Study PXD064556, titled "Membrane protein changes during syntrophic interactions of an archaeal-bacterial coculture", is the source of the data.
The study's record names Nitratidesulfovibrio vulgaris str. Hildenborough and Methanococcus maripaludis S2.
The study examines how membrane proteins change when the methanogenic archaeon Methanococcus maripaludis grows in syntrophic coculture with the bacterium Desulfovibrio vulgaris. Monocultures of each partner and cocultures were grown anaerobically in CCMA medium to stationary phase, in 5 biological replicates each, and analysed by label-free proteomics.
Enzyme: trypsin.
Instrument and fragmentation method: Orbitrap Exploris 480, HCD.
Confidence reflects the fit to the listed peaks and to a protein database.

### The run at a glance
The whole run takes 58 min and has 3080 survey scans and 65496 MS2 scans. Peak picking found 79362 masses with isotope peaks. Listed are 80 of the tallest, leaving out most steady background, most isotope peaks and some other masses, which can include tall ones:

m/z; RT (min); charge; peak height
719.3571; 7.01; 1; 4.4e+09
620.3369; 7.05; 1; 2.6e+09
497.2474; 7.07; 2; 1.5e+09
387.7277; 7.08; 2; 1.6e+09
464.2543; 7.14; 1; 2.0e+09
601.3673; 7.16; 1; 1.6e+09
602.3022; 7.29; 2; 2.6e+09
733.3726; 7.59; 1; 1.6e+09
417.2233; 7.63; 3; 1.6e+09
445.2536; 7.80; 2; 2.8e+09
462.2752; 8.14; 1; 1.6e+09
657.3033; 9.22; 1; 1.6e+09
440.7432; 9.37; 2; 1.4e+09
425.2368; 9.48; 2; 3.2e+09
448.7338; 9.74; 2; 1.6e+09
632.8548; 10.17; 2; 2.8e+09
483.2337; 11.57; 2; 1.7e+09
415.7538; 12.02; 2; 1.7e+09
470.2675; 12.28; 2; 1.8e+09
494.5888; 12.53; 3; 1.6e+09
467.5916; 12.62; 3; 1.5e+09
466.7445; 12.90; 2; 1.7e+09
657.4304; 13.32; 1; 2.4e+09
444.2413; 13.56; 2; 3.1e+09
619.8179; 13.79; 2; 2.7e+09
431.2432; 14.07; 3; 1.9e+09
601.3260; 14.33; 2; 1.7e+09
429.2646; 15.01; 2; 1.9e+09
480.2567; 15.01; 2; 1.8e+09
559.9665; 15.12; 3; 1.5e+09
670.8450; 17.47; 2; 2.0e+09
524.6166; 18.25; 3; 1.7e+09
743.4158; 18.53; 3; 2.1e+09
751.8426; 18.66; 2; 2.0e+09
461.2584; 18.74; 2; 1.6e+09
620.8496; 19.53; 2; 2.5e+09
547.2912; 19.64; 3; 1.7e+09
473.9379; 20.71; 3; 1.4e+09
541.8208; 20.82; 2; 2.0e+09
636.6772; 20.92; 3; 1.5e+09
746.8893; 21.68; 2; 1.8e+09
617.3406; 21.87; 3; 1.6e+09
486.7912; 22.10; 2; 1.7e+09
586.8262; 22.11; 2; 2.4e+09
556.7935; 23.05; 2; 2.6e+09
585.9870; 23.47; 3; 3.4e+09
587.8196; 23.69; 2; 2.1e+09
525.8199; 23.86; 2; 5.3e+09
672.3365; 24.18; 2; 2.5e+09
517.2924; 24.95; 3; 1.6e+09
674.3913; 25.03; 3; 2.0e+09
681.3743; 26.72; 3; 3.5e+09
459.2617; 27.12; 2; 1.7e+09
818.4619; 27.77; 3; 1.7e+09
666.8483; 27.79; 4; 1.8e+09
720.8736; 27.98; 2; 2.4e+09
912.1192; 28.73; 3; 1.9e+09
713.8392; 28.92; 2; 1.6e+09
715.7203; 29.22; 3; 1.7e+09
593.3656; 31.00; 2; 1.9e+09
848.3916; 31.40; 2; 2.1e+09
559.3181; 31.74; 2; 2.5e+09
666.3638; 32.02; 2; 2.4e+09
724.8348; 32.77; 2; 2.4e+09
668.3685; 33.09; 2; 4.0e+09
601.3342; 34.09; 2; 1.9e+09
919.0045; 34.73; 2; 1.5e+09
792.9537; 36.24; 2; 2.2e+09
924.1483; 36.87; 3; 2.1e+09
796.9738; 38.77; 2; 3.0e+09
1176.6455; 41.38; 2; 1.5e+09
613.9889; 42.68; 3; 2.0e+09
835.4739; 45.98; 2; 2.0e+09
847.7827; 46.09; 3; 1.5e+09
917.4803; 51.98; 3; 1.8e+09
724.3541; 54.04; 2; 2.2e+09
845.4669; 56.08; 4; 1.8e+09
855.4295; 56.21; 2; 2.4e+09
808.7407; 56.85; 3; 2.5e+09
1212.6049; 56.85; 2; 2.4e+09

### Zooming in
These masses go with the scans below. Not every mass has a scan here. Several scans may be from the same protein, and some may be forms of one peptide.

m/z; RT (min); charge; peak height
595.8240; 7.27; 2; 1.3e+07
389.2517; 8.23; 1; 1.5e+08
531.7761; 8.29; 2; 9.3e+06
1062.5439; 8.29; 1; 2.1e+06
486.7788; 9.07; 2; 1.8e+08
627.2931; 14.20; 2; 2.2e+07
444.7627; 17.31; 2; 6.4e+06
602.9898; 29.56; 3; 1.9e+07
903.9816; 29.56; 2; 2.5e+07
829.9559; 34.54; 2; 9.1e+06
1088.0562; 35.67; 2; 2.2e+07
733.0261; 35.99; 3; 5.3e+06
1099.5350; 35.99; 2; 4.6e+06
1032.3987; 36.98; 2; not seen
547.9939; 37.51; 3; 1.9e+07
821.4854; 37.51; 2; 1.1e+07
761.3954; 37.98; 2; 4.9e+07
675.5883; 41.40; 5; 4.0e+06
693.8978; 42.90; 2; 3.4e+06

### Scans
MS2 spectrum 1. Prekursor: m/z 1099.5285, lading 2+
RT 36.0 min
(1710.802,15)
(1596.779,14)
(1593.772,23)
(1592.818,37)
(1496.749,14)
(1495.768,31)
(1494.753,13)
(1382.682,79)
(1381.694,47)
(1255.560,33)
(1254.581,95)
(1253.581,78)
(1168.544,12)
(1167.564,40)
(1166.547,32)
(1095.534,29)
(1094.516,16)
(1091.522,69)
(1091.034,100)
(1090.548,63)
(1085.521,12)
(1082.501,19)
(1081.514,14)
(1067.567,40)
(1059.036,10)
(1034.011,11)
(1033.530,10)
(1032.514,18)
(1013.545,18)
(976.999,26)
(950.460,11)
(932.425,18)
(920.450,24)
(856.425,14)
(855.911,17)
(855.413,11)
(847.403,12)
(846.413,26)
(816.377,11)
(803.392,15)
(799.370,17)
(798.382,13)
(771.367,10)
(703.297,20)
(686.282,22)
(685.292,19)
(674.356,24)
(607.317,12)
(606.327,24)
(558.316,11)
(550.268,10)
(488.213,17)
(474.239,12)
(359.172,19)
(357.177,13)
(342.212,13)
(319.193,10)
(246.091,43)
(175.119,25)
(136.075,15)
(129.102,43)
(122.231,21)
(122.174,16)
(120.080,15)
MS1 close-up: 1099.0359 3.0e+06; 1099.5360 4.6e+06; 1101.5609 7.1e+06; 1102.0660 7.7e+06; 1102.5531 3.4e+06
Candidates:
#1 MNIEN[Deamidated]TIKSAYEESLNNAR - very weak
#2 MNIEN[Deamidated]TIKSAYEESINNAR - very weak
Leucine and isoleucine cannot be told apart here.
Interpreted peaks (first sequence): y1 = 175.119; y4 = 474.239; y6 = 674.356; y7 = 803.392; y8 = 932.425; y10 = 1166.547; y11 = 1253.581; y12 = 1381.694; y13 = 1494.753; y15 = 1710.802; y15^2 = 855.911; y16^2 = 920.450; y17^2 = 976.999; y18^2 = 1034.011; b2 = 246.091; b3 = 359.172; b4 = 488.213; b9 = 1032.514; y15-17^2 = 847.403; b6-18 = 686.282; b7-18 = 799.370; b10-18 = 1085.521; int NIE = 357.177; Y immonium = 136.075; y11 13C = 1254.581

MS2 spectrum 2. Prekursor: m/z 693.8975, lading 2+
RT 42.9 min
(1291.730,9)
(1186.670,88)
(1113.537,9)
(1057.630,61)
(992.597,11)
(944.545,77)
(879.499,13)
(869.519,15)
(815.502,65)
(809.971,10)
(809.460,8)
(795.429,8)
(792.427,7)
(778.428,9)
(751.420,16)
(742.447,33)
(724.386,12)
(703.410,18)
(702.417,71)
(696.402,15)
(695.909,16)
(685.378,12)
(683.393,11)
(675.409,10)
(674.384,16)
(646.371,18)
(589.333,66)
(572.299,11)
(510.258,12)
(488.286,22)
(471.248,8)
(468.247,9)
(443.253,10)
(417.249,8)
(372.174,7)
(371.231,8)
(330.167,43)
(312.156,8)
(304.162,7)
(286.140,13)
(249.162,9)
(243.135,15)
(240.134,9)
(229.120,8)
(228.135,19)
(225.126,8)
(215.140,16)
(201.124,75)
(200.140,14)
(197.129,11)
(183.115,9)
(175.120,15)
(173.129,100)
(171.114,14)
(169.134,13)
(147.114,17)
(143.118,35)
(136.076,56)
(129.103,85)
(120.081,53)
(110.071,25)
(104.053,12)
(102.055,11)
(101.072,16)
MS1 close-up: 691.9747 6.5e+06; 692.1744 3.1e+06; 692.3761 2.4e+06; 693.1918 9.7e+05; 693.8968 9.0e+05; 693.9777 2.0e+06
Candidates:
#1 TVELELITALER - very strong
Interpreted peaks: y1 = 175.120; y2 = 304.162; y3 = 417.249; y4 = 488.286; y5 = 589.333; y6 = 702.417; y7 = 815.502; y8 = 944.545; y9 = 1057.630; y10 = 1186.670; b2 = 201.124; b3 = 330.167; b4 = 443.253; b5 = 572.299; b6 = 685.378; b2-18 = 183.115; b3-18 = 312.156; a2 = 173.129; int IT-18 = 197.129; int IT = 215.140; int EL-18 = 225.126; int VE = 229.120; int EL = 243.135; int VELE = 471.248; E immonium = 102.055

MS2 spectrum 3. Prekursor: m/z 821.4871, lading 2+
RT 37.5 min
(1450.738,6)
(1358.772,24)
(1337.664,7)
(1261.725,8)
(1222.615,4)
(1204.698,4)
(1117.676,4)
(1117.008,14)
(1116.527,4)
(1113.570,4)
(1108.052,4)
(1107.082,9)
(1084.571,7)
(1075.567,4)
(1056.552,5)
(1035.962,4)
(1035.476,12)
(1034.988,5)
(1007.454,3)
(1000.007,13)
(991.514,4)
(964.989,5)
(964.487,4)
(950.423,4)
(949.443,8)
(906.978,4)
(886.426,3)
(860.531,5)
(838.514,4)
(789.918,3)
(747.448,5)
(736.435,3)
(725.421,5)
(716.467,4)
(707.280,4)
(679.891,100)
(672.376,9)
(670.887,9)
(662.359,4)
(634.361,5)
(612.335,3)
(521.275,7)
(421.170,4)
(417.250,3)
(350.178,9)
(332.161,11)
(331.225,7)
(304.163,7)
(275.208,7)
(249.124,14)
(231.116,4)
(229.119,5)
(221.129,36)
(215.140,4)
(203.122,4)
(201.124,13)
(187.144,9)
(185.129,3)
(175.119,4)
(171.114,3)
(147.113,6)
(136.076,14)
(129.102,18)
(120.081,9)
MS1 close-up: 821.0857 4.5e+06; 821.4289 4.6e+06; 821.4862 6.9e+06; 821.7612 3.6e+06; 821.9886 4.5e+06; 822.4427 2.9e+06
Candidates:
#1 LGIPGSGSLLLIMDKK - very strong
Interpreted peaks: y1 = 147.113; y2 = 275.208; y4 = 521.275; y5 = 634.361; y6 = 747.448; y7 = 860.531; y10 = 1117.676; y11 = 1204.698; y12 = 1261.725; y13 = 1358.772; y13^2 = 679.891; y14^2 = 736.435; b2 = 171.114; y1-18 = 129.102; y13-18^2 = 670.887
Likely co-fragmented peptide: TFTIADYAKLDFDEDSGKIALK/3 at m/z 821.09, with b2 = 249.124; y7 = 716.467; y10 = 1075.567; y12 = 1337.664; y13 = 1450.738

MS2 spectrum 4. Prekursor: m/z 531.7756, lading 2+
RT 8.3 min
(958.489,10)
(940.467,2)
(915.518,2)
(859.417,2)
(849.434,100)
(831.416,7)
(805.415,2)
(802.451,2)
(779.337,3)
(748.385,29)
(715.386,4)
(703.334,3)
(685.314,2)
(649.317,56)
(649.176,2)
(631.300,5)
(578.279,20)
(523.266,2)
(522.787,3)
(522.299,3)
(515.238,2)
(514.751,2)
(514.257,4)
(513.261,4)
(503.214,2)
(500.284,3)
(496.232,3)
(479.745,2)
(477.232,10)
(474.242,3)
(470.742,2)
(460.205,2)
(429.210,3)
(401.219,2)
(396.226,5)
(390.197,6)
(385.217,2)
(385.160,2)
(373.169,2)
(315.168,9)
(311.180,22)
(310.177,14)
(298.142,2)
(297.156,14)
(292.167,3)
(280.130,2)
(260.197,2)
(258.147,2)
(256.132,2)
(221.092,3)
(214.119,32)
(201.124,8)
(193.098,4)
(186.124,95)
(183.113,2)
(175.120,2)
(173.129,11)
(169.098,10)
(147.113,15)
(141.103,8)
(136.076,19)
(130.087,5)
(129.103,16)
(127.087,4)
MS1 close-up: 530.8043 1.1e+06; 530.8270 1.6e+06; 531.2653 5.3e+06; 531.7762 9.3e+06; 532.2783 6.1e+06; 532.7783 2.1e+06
Candidates:
#1 NVTVATSNEK - very strong
Interpreted peaks: y1 = 147.113; y3 = 390.197; y4 = 477.232; y5 = 578.279; y6 = 649.317; y7 = 748.385; y8 = 849.434; b2 = 214.119; b3 = 315.168; y1-18 = 129.103; y1-17 = 130.087; y2-18 = 258.147; y3-17 = 373.169; y4-17 = 460.205; y6-18 = 631.300; y8-18 = 831.416; b3-18 = 297.156; b3-17 = 298.142; b4-18 = 396.226; a2 = 186.124; p-17^2 = 523.266; int VT-28 = 173.129; int VT-18 = 183.113; int VT = 201.124

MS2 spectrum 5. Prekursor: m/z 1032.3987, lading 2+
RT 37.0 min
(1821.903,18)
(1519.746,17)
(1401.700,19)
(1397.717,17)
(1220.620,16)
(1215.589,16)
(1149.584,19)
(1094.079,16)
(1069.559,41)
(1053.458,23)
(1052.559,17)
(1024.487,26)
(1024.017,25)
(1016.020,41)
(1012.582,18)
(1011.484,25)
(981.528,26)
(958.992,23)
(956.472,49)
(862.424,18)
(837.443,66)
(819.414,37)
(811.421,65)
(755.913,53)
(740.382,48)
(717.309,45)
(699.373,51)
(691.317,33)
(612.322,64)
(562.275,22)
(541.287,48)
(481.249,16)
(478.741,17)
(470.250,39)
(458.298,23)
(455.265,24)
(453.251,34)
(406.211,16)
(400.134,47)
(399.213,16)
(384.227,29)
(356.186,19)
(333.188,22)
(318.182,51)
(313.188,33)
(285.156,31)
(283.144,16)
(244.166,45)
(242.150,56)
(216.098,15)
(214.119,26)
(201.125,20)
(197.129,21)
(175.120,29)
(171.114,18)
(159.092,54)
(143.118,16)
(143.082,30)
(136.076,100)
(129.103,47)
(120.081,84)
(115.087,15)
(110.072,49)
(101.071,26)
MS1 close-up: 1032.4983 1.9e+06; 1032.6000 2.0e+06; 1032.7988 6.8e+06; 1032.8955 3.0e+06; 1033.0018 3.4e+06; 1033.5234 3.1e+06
Candidates: not identified

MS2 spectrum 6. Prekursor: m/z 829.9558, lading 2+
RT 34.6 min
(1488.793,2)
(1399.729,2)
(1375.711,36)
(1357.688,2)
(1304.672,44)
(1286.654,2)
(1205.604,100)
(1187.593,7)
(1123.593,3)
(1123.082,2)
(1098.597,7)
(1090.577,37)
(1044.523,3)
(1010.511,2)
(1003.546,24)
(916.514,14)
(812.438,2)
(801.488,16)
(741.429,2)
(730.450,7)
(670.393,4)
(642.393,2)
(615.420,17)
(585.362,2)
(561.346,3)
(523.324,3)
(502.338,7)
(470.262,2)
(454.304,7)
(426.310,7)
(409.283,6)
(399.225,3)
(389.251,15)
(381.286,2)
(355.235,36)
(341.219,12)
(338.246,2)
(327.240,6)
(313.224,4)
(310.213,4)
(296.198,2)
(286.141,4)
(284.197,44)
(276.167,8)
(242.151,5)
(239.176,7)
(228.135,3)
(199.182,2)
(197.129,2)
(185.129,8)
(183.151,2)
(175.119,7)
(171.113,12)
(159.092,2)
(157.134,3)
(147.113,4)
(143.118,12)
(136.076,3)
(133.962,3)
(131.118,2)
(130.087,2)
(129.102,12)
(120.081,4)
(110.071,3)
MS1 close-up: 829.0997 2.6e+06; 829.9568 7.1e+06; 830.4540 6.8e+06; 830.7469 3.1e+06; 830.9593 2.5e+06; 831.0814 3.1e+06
Candidates:
#1 GLIAVDSSDADLIITR - very strong
Interpreted peaks: y1 = 175.119; y2 = 276.167; y3 = 389.251; y4 = 502.338; y5 = 615.420; y6 = 730.450; y7 = 801.488; y8 = 916.514; y9 = 1003.546; y10 = 1090.577; y11 = 1205.604; y12 = 1304.672; y13 = 1375.711; y14 = 1488.793; b2 = 171.113; b3 = 284.197; b4 = 355.235; b5 = 454.304; y11-18 = 1187.593; y12-18 = 1286.654; y13-18 = 1357.688; a2 = 143.118; a4 = 327.240; a5 = 426.310; int IA-28 = 157.134; int IA = 185.129; int AVD = 286.141; int IAVD = 399.225

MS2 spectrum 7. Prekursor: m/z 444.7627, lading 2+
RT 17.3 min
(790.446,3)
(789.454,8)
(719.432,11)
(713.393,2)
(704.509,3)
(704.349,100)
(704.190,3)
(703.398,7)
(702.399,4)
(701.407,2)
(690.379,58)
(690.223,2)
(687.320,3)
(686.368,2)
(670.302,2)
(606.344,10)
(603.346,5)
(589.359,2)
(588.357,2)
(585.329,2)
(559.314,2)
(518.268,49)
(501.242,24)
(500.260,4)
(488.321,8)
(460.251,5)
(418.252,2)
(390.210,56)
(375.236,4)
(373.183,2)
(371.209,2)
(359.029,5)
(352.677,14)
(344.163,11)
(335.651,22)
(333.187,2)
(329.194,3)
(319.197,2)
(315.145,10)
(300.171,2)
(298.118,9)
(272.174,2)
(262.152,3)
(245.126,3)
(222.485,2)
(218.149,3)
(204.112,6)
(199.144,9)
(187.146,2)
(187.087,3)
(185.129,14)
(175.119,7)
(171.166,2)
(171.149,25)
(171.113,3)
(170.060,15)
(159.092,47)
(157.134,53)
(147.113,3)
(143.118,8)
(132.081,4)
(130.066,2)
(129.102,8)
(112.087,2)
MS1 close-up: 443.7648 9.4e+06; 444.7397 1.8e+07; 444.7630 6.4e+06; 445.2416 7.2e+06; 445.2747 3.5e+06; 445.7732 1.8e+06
Candidates:
#1 VVSDIISR - very strong
Interpreted peaks: y1 = 175.119; y2 = 262.152; y3 = 375.236; y4 = 488.321; y5 = 603.346; y6 = 690.379; y7 = 789.454; b2 = 199.144; y2-17 = 245.126; y5-18 = 585.329; a2 = 171.149; R-17 immonium = 112.087

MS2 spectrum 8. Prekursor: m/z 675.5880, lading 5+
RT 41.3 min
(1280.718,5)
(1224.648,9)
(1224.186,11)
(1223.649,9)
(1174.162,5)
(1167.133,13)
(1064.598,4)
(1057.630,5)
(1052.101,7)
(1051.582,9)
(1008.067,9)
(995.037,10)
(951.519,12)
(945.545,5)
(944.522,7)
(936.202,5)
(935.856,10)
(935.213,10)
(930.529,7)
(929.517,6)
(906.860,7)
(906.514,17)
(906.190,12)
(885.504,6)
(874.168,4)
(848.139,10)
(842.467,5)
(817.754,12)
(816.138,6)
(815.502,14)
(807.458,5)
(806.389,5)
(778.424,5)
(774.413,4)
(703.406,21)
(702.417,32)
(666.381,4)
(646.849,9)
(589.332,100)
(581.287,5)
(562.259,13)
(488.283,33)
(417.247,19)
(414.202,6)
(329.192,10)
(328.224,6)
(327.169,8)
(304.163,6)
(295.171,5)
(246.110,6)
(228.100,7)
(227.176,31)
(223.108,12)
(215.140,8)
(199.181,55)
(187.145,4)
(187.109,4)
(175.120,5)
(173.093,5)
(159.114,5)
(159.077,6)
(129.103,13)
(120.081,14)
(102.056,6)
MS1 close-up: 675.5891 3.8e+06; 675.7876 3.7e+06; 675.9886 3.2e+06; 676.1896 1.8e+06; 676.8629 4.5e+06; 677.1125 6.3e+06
Candidates:
#1 ILTGSVSPSSIIHKN[Deamidated]PIDKTVELELIVALER isolated at M+1 - moderate
#2 ILTGSVSPSSIIHKNPIDKTVELELIVALER isolated at M+2 - very weak
A deamidated peptide is hard to tell from a heavier isotope of the unmodified one.
Interpreted peaks (first sequence): y1 = 175.120; y2 = 304.163; y3 = 417.247; y4 = 488.283; b2 = 227.176; b3 = 328.224; b9 = 842.467; b24^2 = 1280.718; b26^3 = 929.517; a2 = 199.181; int TGS-18 = 228.100; int TGS = 246.110; E immonium = 102.056

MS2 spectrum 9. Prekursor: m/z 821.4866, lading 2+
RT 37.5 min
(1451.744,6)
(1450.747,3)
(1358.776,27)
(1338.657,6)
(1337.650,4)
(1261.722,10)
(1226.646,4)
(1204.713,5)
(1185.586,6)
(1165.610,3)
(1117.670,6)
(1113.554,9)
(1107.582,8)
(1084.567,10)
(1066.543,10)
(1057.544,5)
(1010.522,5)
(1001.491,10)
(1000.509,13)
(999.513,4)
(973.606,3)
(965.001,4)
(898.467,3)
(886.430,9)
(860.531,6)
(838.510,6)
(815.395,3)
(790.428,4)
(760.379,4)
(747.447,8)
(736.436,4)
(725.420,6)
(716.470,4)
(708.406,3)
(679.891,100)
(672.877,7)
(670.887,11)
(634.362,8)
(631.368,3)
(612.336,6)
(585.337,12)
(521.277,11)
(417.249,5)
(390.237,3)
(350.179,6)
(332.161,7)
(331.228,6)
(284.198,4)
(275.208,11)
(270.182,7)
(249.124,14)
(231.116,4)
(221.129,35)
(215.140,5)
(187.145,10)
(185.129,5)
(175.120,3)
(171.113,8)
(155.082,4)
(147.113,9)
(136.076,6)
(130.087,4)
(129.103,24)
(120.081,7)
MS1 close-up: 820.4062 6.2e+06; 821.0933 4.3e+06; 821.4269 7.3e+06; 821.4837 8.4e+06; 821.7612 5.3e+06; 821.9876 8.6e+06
The same precursor as scan 3 and at about the same time. Recurring here: scan 3's y5, y6, y7, y10, y12, y13, y13^2 and y14^2.
Candidates:
#1 LGIPGSGSLLLIMDKK - very strong
Interpreted peaks: y1 = 147.113; y2 = 275.208; y3 = 390.237; y4 = 521.277; y5 = 634.362; y6 = 747.447; y7 = 860.531; y8 = 973.606; y10 = 1117.670; y12 = 1261.722; y12^2 = 631.368; y13 = 1358.776; y13^2 = 679.891; y14^2 = 736.436; b2 = 171.113; b3 = 284.198; y1-18 = 129.103; y1-17 = 130.087; y13-18^2 = 670.887; int PG = 155.082
Likely co-fragmented peptide: AVVFINLADDPAIER/2 at m/z 821.95, with y1 = 175.120; b3 = 270.182; b4 = 417.249; y5 = 585.337; y7 = 815.395; y8 = 886.430; y9 = 999.513; y10 = 1113.554; b12 = 1226.646

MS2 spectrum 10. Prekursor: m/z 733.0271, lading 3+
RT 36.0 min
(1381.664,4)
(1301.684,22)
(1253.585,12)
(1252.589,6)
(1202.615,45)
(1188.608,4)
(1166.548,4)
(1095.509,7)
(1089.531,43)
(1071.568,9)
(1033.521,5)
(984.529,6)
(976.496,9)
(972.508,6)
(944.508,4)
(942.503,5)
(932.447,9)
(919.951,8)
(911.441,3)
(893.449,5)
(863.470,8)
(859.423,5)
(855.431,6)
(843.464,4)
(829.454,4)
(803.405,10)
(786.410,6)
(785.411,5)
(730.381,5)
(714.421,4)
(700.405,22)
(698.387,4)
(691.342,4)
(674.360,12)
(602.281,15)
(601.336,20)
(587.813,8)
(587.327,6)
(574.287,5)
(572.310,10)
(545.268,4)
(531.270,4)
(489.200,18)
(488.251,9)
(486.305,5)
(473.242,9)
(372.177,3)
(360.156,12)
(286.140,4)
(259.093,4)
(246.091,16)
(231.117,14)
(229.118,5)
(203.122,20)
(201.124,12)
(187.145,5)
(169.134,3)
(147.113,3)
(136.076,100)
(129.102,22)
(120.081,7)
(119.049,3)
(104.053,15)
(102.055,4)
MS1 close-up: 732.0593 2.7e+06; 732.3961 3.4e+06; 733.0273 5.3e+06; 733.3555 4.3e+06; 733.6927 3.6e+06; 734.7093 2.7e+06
Candidates:
#1 MNIENTIKSAYEESLNNAR - moderate
#2 MNIENTIKSAYEESINNAR - very weak
Leucine and isoleucine cannot be told apart here.
Interpreted peaks (first sequence): y5 = 587.327; y6 = 674.360; y7 = 803.405; y8 = 932.447; y9 = 1095.509; y10 = 1166.548; y11 = 1253.585; y12 = 1381.664; y12^2 = 691.342; y15^2 = 855.431; y16^2 = 919.951; y17^2 = 976.496; y18^2 = 1033.521; b2 = 246.091; y16-17^2 = 911.441; E immonium = 102.055; M immonium = 104.053; Y immonium = 136.076
Likely co-fragmented peptide: DIGLIIHMSAGTSISPDPNKK/3 at m/z 732.06, with y1 = 147.113; b2 = 229.118; b3 = 286.140; y4 = 486.305; y5 = 601.336; y6 = 698.387

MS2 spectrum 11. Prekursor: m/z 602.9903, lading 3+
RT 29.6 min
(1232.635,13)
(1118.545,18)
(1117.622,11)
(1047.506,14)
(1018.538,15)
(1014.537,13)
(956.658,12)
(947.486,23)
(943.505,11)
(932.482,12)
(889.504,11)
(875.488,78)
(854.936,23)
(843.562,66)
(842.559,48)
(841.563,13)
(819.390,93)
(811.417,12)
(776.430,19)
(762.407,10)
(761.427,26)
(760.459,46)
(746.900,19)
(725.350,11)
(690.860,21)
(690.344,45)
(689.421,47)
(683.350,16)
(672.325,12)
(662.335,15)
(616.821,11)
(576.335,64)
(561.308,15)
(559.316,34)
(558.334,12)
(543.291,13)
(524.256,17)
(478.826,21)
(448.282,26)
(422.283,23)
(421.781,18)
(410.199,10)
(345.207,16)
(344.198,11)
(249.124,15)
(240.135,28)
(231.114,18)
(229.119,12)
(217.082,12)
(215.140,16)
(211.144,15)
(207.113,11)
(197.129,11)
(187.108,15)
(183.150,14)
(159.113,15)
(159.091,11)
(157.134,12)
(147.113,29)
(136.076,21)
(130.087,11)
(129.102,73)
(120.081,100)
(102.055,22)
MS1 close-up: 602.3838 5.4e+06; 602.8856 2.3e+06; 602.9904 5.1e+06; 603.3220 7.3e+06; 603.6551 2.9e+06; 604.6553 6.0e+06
Candidates:
#1 FGDKIEEIDAIQSTIK - very strong
Interpreted peaks: y1 = 147.113; y4 = 448.282; y5 = 576.335; y6 = 689.421; y7 = 760.459; y8 = 875.488; y10 = 1117.622; y10^2 = 559.316; b5 = 561.308; b6 = 690.344; b7 = 819.390; b7^2 = 410.199; b8 = 932.482; b9 = 1047.506; b9^2 = 524.256; b10 = 1118.545; y1-18 = 129.102; y1-17 = 130.087; y5-18 = 558.334; b5-18 = 543.291; int TI-18 = 197.129; int TI = 215.140; int ID = 229.119; E immonium = 102.055; F immonium = 120.081

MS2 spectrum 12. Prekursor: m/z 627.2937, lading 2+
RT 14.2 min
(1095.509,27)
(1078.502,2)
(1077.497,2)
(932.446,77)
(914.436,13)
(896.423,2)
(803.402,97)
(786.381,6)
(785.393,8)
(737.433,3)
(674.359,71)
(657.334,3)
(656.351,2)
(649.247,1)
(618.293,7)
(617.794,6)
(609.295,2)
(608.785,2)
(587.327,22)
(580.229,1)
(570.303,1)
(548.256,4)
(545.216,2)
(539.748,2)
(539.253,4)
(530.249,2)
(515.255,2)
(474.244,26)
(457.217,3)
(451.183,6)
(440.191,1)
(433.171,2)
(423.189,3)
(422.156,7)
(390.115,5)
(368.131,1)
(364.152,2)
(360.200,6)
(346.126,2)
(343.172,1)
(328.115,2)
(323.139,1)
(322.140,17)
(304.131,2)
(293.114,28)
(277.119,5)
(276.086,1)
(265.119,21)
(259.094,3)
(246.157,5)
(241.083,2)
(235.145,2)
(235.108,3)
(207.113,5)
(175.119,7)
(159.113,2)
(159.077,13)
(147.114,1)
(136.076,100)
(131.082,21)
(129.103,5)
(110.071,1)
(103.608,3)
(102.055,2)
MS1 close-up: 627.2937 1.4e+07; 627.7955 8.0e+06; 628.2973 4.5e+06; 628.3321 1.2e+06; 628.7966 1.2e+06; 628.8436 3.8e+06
Candidates:
#1 SAYEESLNNAR - moderate
#2 SAYEESINNAR - very weak
Leucine and isoleucine cannot be told apart here.
Interpreted peaks (first sequence): y1 = 175.119; y2 = 246.157; y3 = 360.200; y4 = 474.244; y5 = 587.327; y6 = 674.359; y7 = 803.402; y8 = 932.446; y9 = 1095.509; y9^2 = 548.256; b2 = 159.077; b3 = 322.140; b4 = 451.183; b5 = 580.229; y3-17 = 343.172; y4-17 = 457.217; y5-17 = 570.303; y6-18 = 656.351; y6-17 = 657.334; y7-18 = 785.393; y7-17 = 786.381; y8-18 = 914.436; y9-18 = 1077.497; y9-18^2 = 539.253; y9-17^2 = 539.748; b3-18 = 304.131; b4-18 = 433.171; b6-18 = 649.247; a2 = 131.082; a4 = 423.189; p-18^2 = 618.293; int AY-28 = 207.113; int AY = 235.108; int EE-18 = 241.083; int EE = 259.094; int YE-28 = 265.119; int YE = 293.114; int EES-18 = 328.115; int EES = 346.126; int AYE = 364.152; int YEE = 422.156; E immonium = 102.055; Y immonium = 136.076; y9-18 13C = 1078.502

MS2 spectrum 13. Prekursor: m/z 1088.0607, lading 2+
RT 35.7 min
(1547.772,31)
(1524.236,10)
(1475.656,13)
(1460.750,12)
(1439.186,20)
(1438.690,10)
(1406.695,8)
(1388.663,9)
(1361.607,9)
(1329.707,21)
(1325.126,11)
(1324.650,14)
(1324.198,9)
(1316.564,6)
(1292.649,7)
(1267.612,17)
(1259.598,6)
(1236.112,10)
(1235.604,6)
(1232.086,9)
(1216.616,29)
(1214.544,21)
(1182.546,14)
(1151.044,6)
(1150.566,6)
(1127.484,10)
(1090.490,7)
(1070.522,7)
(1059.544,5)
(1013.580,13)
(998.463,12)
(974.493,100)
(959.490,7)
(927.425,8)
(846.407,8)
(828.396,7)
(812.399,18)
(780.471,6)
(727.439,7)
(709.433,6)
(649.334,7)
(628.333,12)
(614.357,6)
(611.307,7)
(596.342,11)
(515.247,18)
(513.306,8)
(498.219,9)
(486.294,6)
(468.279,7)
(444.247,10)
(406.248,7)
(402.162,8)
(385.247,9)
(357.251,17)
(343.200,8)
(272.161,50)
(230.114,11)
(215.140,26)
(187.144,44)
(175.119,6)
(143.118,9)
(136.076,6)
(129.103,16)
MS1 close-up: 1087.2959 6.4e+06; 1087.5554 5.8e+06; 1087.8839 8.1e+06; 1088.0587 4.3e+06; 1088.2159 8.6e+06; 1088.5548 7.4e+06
Candidates:
#1 ITDANISMLELPTNSADLTR - weak
#2 ITDANISMLEIPTNSADLTR - weak
Leucine and isoleucine cannot be told apart here.
Interpreted peaks (first sequence): y1 = 175.119; y9 = 974.493; y11 = 1216.616; y12 = 1329.707; y13 = 1460.750; y14 = 1547.772; b2 = 215.140; b5 = 515.247; b6 = 628.333; b8 = 846.407; b9 = 959.490; b5-17 = 498.219; b6-17 = 611.307; b8-18 = 828.396; b10-18 = 1070.522; a2 = 187.144; int TDAN = 402.162
Likely co-fragmented peptide: TLGITQLAVAINKM[Oxidation]DTVNFSEADYNEMKK/3 at m/z 1087.55, with b3 = 272.161; b4 = 385.247; y3 = 406.248; b5 = 486.294; y5 = 649.334; b7 = 727.439; y6 = 812.399; y7 = 927.425; y8 = 998.463; y10 = 1214.544; y11 = 1361.607; y12 = 1475.656

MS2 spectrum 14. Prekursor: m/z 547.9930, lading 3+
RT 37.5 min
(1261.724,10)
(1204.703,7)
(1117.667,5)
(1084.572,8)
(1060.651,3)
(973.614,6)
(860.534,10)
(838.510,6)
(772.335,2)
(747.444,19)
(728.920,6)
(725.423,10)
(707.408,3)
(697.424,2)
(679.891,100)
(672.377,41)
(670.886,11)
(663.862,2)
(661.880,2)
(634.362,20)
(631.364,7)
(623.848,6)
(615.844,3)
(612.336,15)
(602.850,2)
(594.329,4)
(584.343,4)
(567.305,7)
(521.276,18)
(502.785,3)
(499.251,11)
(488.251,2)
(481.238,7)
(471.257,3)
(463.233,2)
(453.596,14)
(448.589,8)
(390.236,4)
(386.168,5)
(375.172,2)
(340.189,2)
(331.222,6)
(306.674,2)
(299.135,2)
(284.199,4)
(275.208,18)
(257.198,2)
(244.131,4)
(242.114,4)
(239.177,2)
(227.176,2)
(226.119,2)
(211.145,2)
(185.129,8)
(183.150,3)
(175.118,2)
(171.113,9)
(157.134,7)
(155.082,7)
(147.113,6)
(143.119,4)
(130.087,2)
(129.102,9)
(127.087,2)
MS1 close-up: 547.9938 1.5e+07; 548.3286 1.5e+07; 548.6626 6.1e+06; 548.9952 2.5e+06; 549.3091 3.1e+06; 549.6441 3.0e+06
Same neutral mass as scan 9, in a different charge state and at about the same time. Recurring here: that scan's y5, y6, y7, y8, y10, y12, y12^2 and y13^2.
Candidates:
#1 LGIPGSGSLLLIMDKK - very strong
Interpreted peaks: y1 = 147.113; y2 = 275.208; y3 = 390.236; y4 = 521.276; y5 = 634.362; y6 = 747.444; y7 = 860.534; y8 = 973.614; y9 = 1060.651; y10 = 1117.667; y11 = 1204.703; y11^2 = 602.850; y12 = 1261.724; y12^2 = 631.364; y13^2 = 679.891; y13^3 = 453.596; b2 = 171.113; b3 = 284.199; y1-18 = 129.102; y1-17 = 130.087; y2-18 = 257.198; y13-18^2 = 670.886; a2 = 143.119; int PG-28 = 127.087; int PG = 155.082; int IP-28 = 183.150; int IP = 211.145; int LL = 227.176; int PGS = 242.114; int DK = 244.131; int PGSG = 299.135; int MDK = 375.172; int PGSGS = 386.168; int PGSGSL = 499.251

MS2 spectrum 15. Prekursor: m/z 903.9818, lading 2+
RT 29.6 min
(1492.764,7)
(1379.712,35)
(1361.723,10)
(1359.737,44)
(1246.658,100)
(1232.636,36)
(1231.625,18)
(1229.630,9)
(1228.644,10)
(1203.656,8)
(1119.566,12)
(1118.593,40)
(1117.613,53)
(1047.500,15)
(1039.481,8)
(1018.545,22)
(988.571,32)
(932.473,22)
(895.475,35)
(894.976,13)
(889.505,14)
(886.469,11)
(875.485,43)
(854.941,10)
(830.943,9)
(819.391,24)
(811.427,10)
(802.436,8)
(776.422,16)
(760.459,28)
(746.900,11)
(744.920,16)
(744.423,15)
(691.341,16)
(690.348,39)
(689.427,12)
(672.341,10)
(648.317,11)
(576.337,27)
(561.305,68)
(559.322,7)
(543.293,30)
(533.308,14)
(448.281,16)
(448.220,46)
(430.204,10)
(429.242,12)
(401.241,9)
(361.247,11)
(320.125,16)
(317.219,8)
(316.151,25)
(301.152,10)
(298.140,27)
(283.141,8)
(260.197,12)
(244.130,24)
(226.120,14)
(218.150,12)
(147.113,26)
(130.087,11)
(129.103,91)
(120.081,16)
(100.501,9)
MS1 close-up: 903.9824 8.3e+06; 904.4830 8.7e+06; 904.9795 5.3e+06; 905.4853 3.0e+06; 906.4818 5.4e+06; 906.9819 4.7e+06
Same neutral mass as scan 11, at another charge and at about the same time. The peaks in common include scan 11's b9, y1, y4, y5, y6, y7, y8 and y10.
Candidates:
#1 FGDKIEEIDAIQSTIK - very strong
Interpreted peaks: y1 = 147.113; y2 = 260.197; y3 = 361.247; y4 = 448.281; y5 = 576.337; y6 = 689.427; y7 = 760.459; y8 = 875.485; y9 = 988.571; y10 = 1117.613; y11 = 1246.658; y12 = 1359.737; y13^2 = 744.423; b3 = 320.125; b4 = 448.220; b5 = 561.305; b6 = 690.348; b7 = 819.391; b8 = 932.473; b9 = 1047.500; b11 = 1231.625; y1-18 = 129.103; y1-17 = 130.087; y8-18^2 = 429.242; y11-18 = 1228.644; y11-17 = 1229.630; b5-18 = 543.293; b6-18 = 672.341; a5 = 533.308; p-18^2 = 894.976; p-17^2 = 895.475; int DK = 244.130; int GDK = 301.152; F immonium = 120.081; y13^2 13C = 744.920
Likely co-fragmented peptide: VSEIFDVELKESDVAK/2 at m/z 904.47, with y2 = 218.150; b3 = 316.151; y3 = 317.219; y7 = 776.422; y8 = 889.505; y9 = 1018.545; y11 = 1232.636; y12 = 1379.712

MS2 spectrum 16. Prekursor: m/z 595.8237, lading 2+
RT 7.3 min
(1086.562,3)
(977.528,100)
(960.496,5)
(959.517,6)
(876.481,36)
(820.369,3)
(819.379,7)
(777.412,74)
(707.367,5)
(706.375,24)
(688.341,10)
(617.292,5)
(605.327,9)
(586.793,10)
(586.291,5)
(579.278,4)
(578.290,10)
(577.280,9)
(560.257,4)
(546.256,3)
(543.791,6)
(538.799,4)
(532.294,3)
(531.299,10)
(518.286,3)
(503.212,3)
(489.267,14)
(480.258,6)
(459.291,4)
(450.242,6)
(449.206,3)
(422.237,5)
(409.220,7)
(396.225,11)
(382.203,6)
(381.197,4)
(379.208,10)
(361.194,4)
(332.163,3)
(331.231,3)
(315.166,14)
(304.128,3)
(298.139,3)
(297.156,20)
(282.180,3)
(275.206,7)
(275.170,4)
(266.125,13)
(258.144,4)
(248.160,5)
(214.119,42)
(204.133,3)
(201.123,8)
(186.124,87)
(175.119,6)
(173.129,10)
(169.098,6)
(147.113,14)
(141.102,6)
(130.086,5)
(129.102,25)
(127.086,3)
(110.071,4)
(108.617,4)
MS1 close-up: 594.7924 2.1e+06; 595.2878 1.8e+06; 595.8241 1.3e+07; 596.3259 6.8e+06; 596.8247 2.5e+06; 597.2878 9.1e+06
Relative to scan 4, the neutral mass is about 128.10 Da heavier. Shared peaks include scan 4's b2, b3 and y1. Shifted by that mass: that scan's y4 to 605.327 (y5 here), y5 to 706.375 (y6 here), y6 to 777.412 (y7 here), y7 to 876.481 (y8 here), y8 to 977.528 (y9 here).
Candidates:
#1 NVTVATSNEKK - very strong
Interpreted peaks: y1 = 147.113; y2 = 275.206; y5 = 605.327; y6 = 706.375; y7 = 777.412; y8 = 876.481; y9 = 977.528; y9^2 = 489.267; y10^2 = 538.799; b2 = 214.119; b3 = 315.166; y1-18 = 129.102; y1-17 = 130.086; y9-18 = 959.517; y9-17 = 960.496; y9-18^2 = 480.258; b3-18 = 297.156; b3-17 = 298.139; b4-18 = 396.225; a2 = 186.124; int VT-28 = 173.129; int VT = 201.123; int EK = 258.144

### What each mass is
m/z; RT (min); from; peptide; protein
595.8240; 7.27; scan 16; NVTVATSNEKK; Uncharacterized protein (A0A7J9NR07)
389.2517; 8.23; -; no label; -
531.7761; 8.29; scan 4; NVTVATSNEK; Uncharacterized protein (A0A7J9NR07)
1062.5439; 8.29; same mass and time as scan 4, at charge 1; NVTVATSNEK; Uncharacterized protein (A0A7J9NR07)
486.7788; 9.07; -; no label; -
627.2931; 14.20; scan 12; SAYEESLNNAR (I or L uncertain); Uncharacterized protein (A0A7J9NR07)
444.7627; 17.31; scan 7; VVSDIISR; Uncharacterized protein (A0A7J9NR07)
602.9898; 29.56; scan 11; FGDKIEEIDAIQSTIK; Uncharacterized protein (A0A7J9NR07)
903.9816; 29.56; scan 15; FGDKIEEIDAIQSTIK; Uncharacterized protein (A0A7J9NR07)
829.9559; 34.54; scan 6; GLIAVDSSDADLIITR; Uncharacterized protein (A0A7J9NR07)
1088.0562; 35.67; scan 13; ITDANISMLELPTNSADLTR (I or L uncertain); Uncharacterized protein (A0A7J9NR07)
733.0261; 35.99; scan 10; MNIENTIKSAYEESLNNAR (I or L uncertain); Uncharacterized protein (A0A7J9NR07)
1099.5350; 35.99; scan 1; MNIEN[Deamidated]TIKSAYEESLNNAR (only a guess); Uncharacterized protein (A0A7J9NR07), if the peptide is right
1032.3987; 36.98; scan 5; no label; -
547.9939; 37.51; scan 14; LGIPGSGSLLLIMDKK; Uncharacterized protein (A0A7J9NR07)
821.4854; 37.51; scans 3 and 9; LGIPGSGSLLLIMDKK; Uncharacterized protein (A0A7J9NR07)
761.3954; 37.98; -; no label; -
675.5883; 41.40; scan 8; ILTGSVSPSSIIHKN[Deamidated]PIDKTVELELIVALER isolated at M+1 (uncertain); Uncharacterized protein (A0A7J9NR07)
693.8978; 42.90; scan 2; TVELELITALER; a variant or close relative of Uncharacterized protein (A0A7J9NR07)

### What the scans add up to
- Scans 2, 3, 4, 6, 7, 8, 9, 10, 11, 12, 13, 14, 15 and 16: 11 peptides of Uncharacterized protein (HNP85_001210, A0A7J9NR07) or of its close relatives. Scan 1 may belong here too.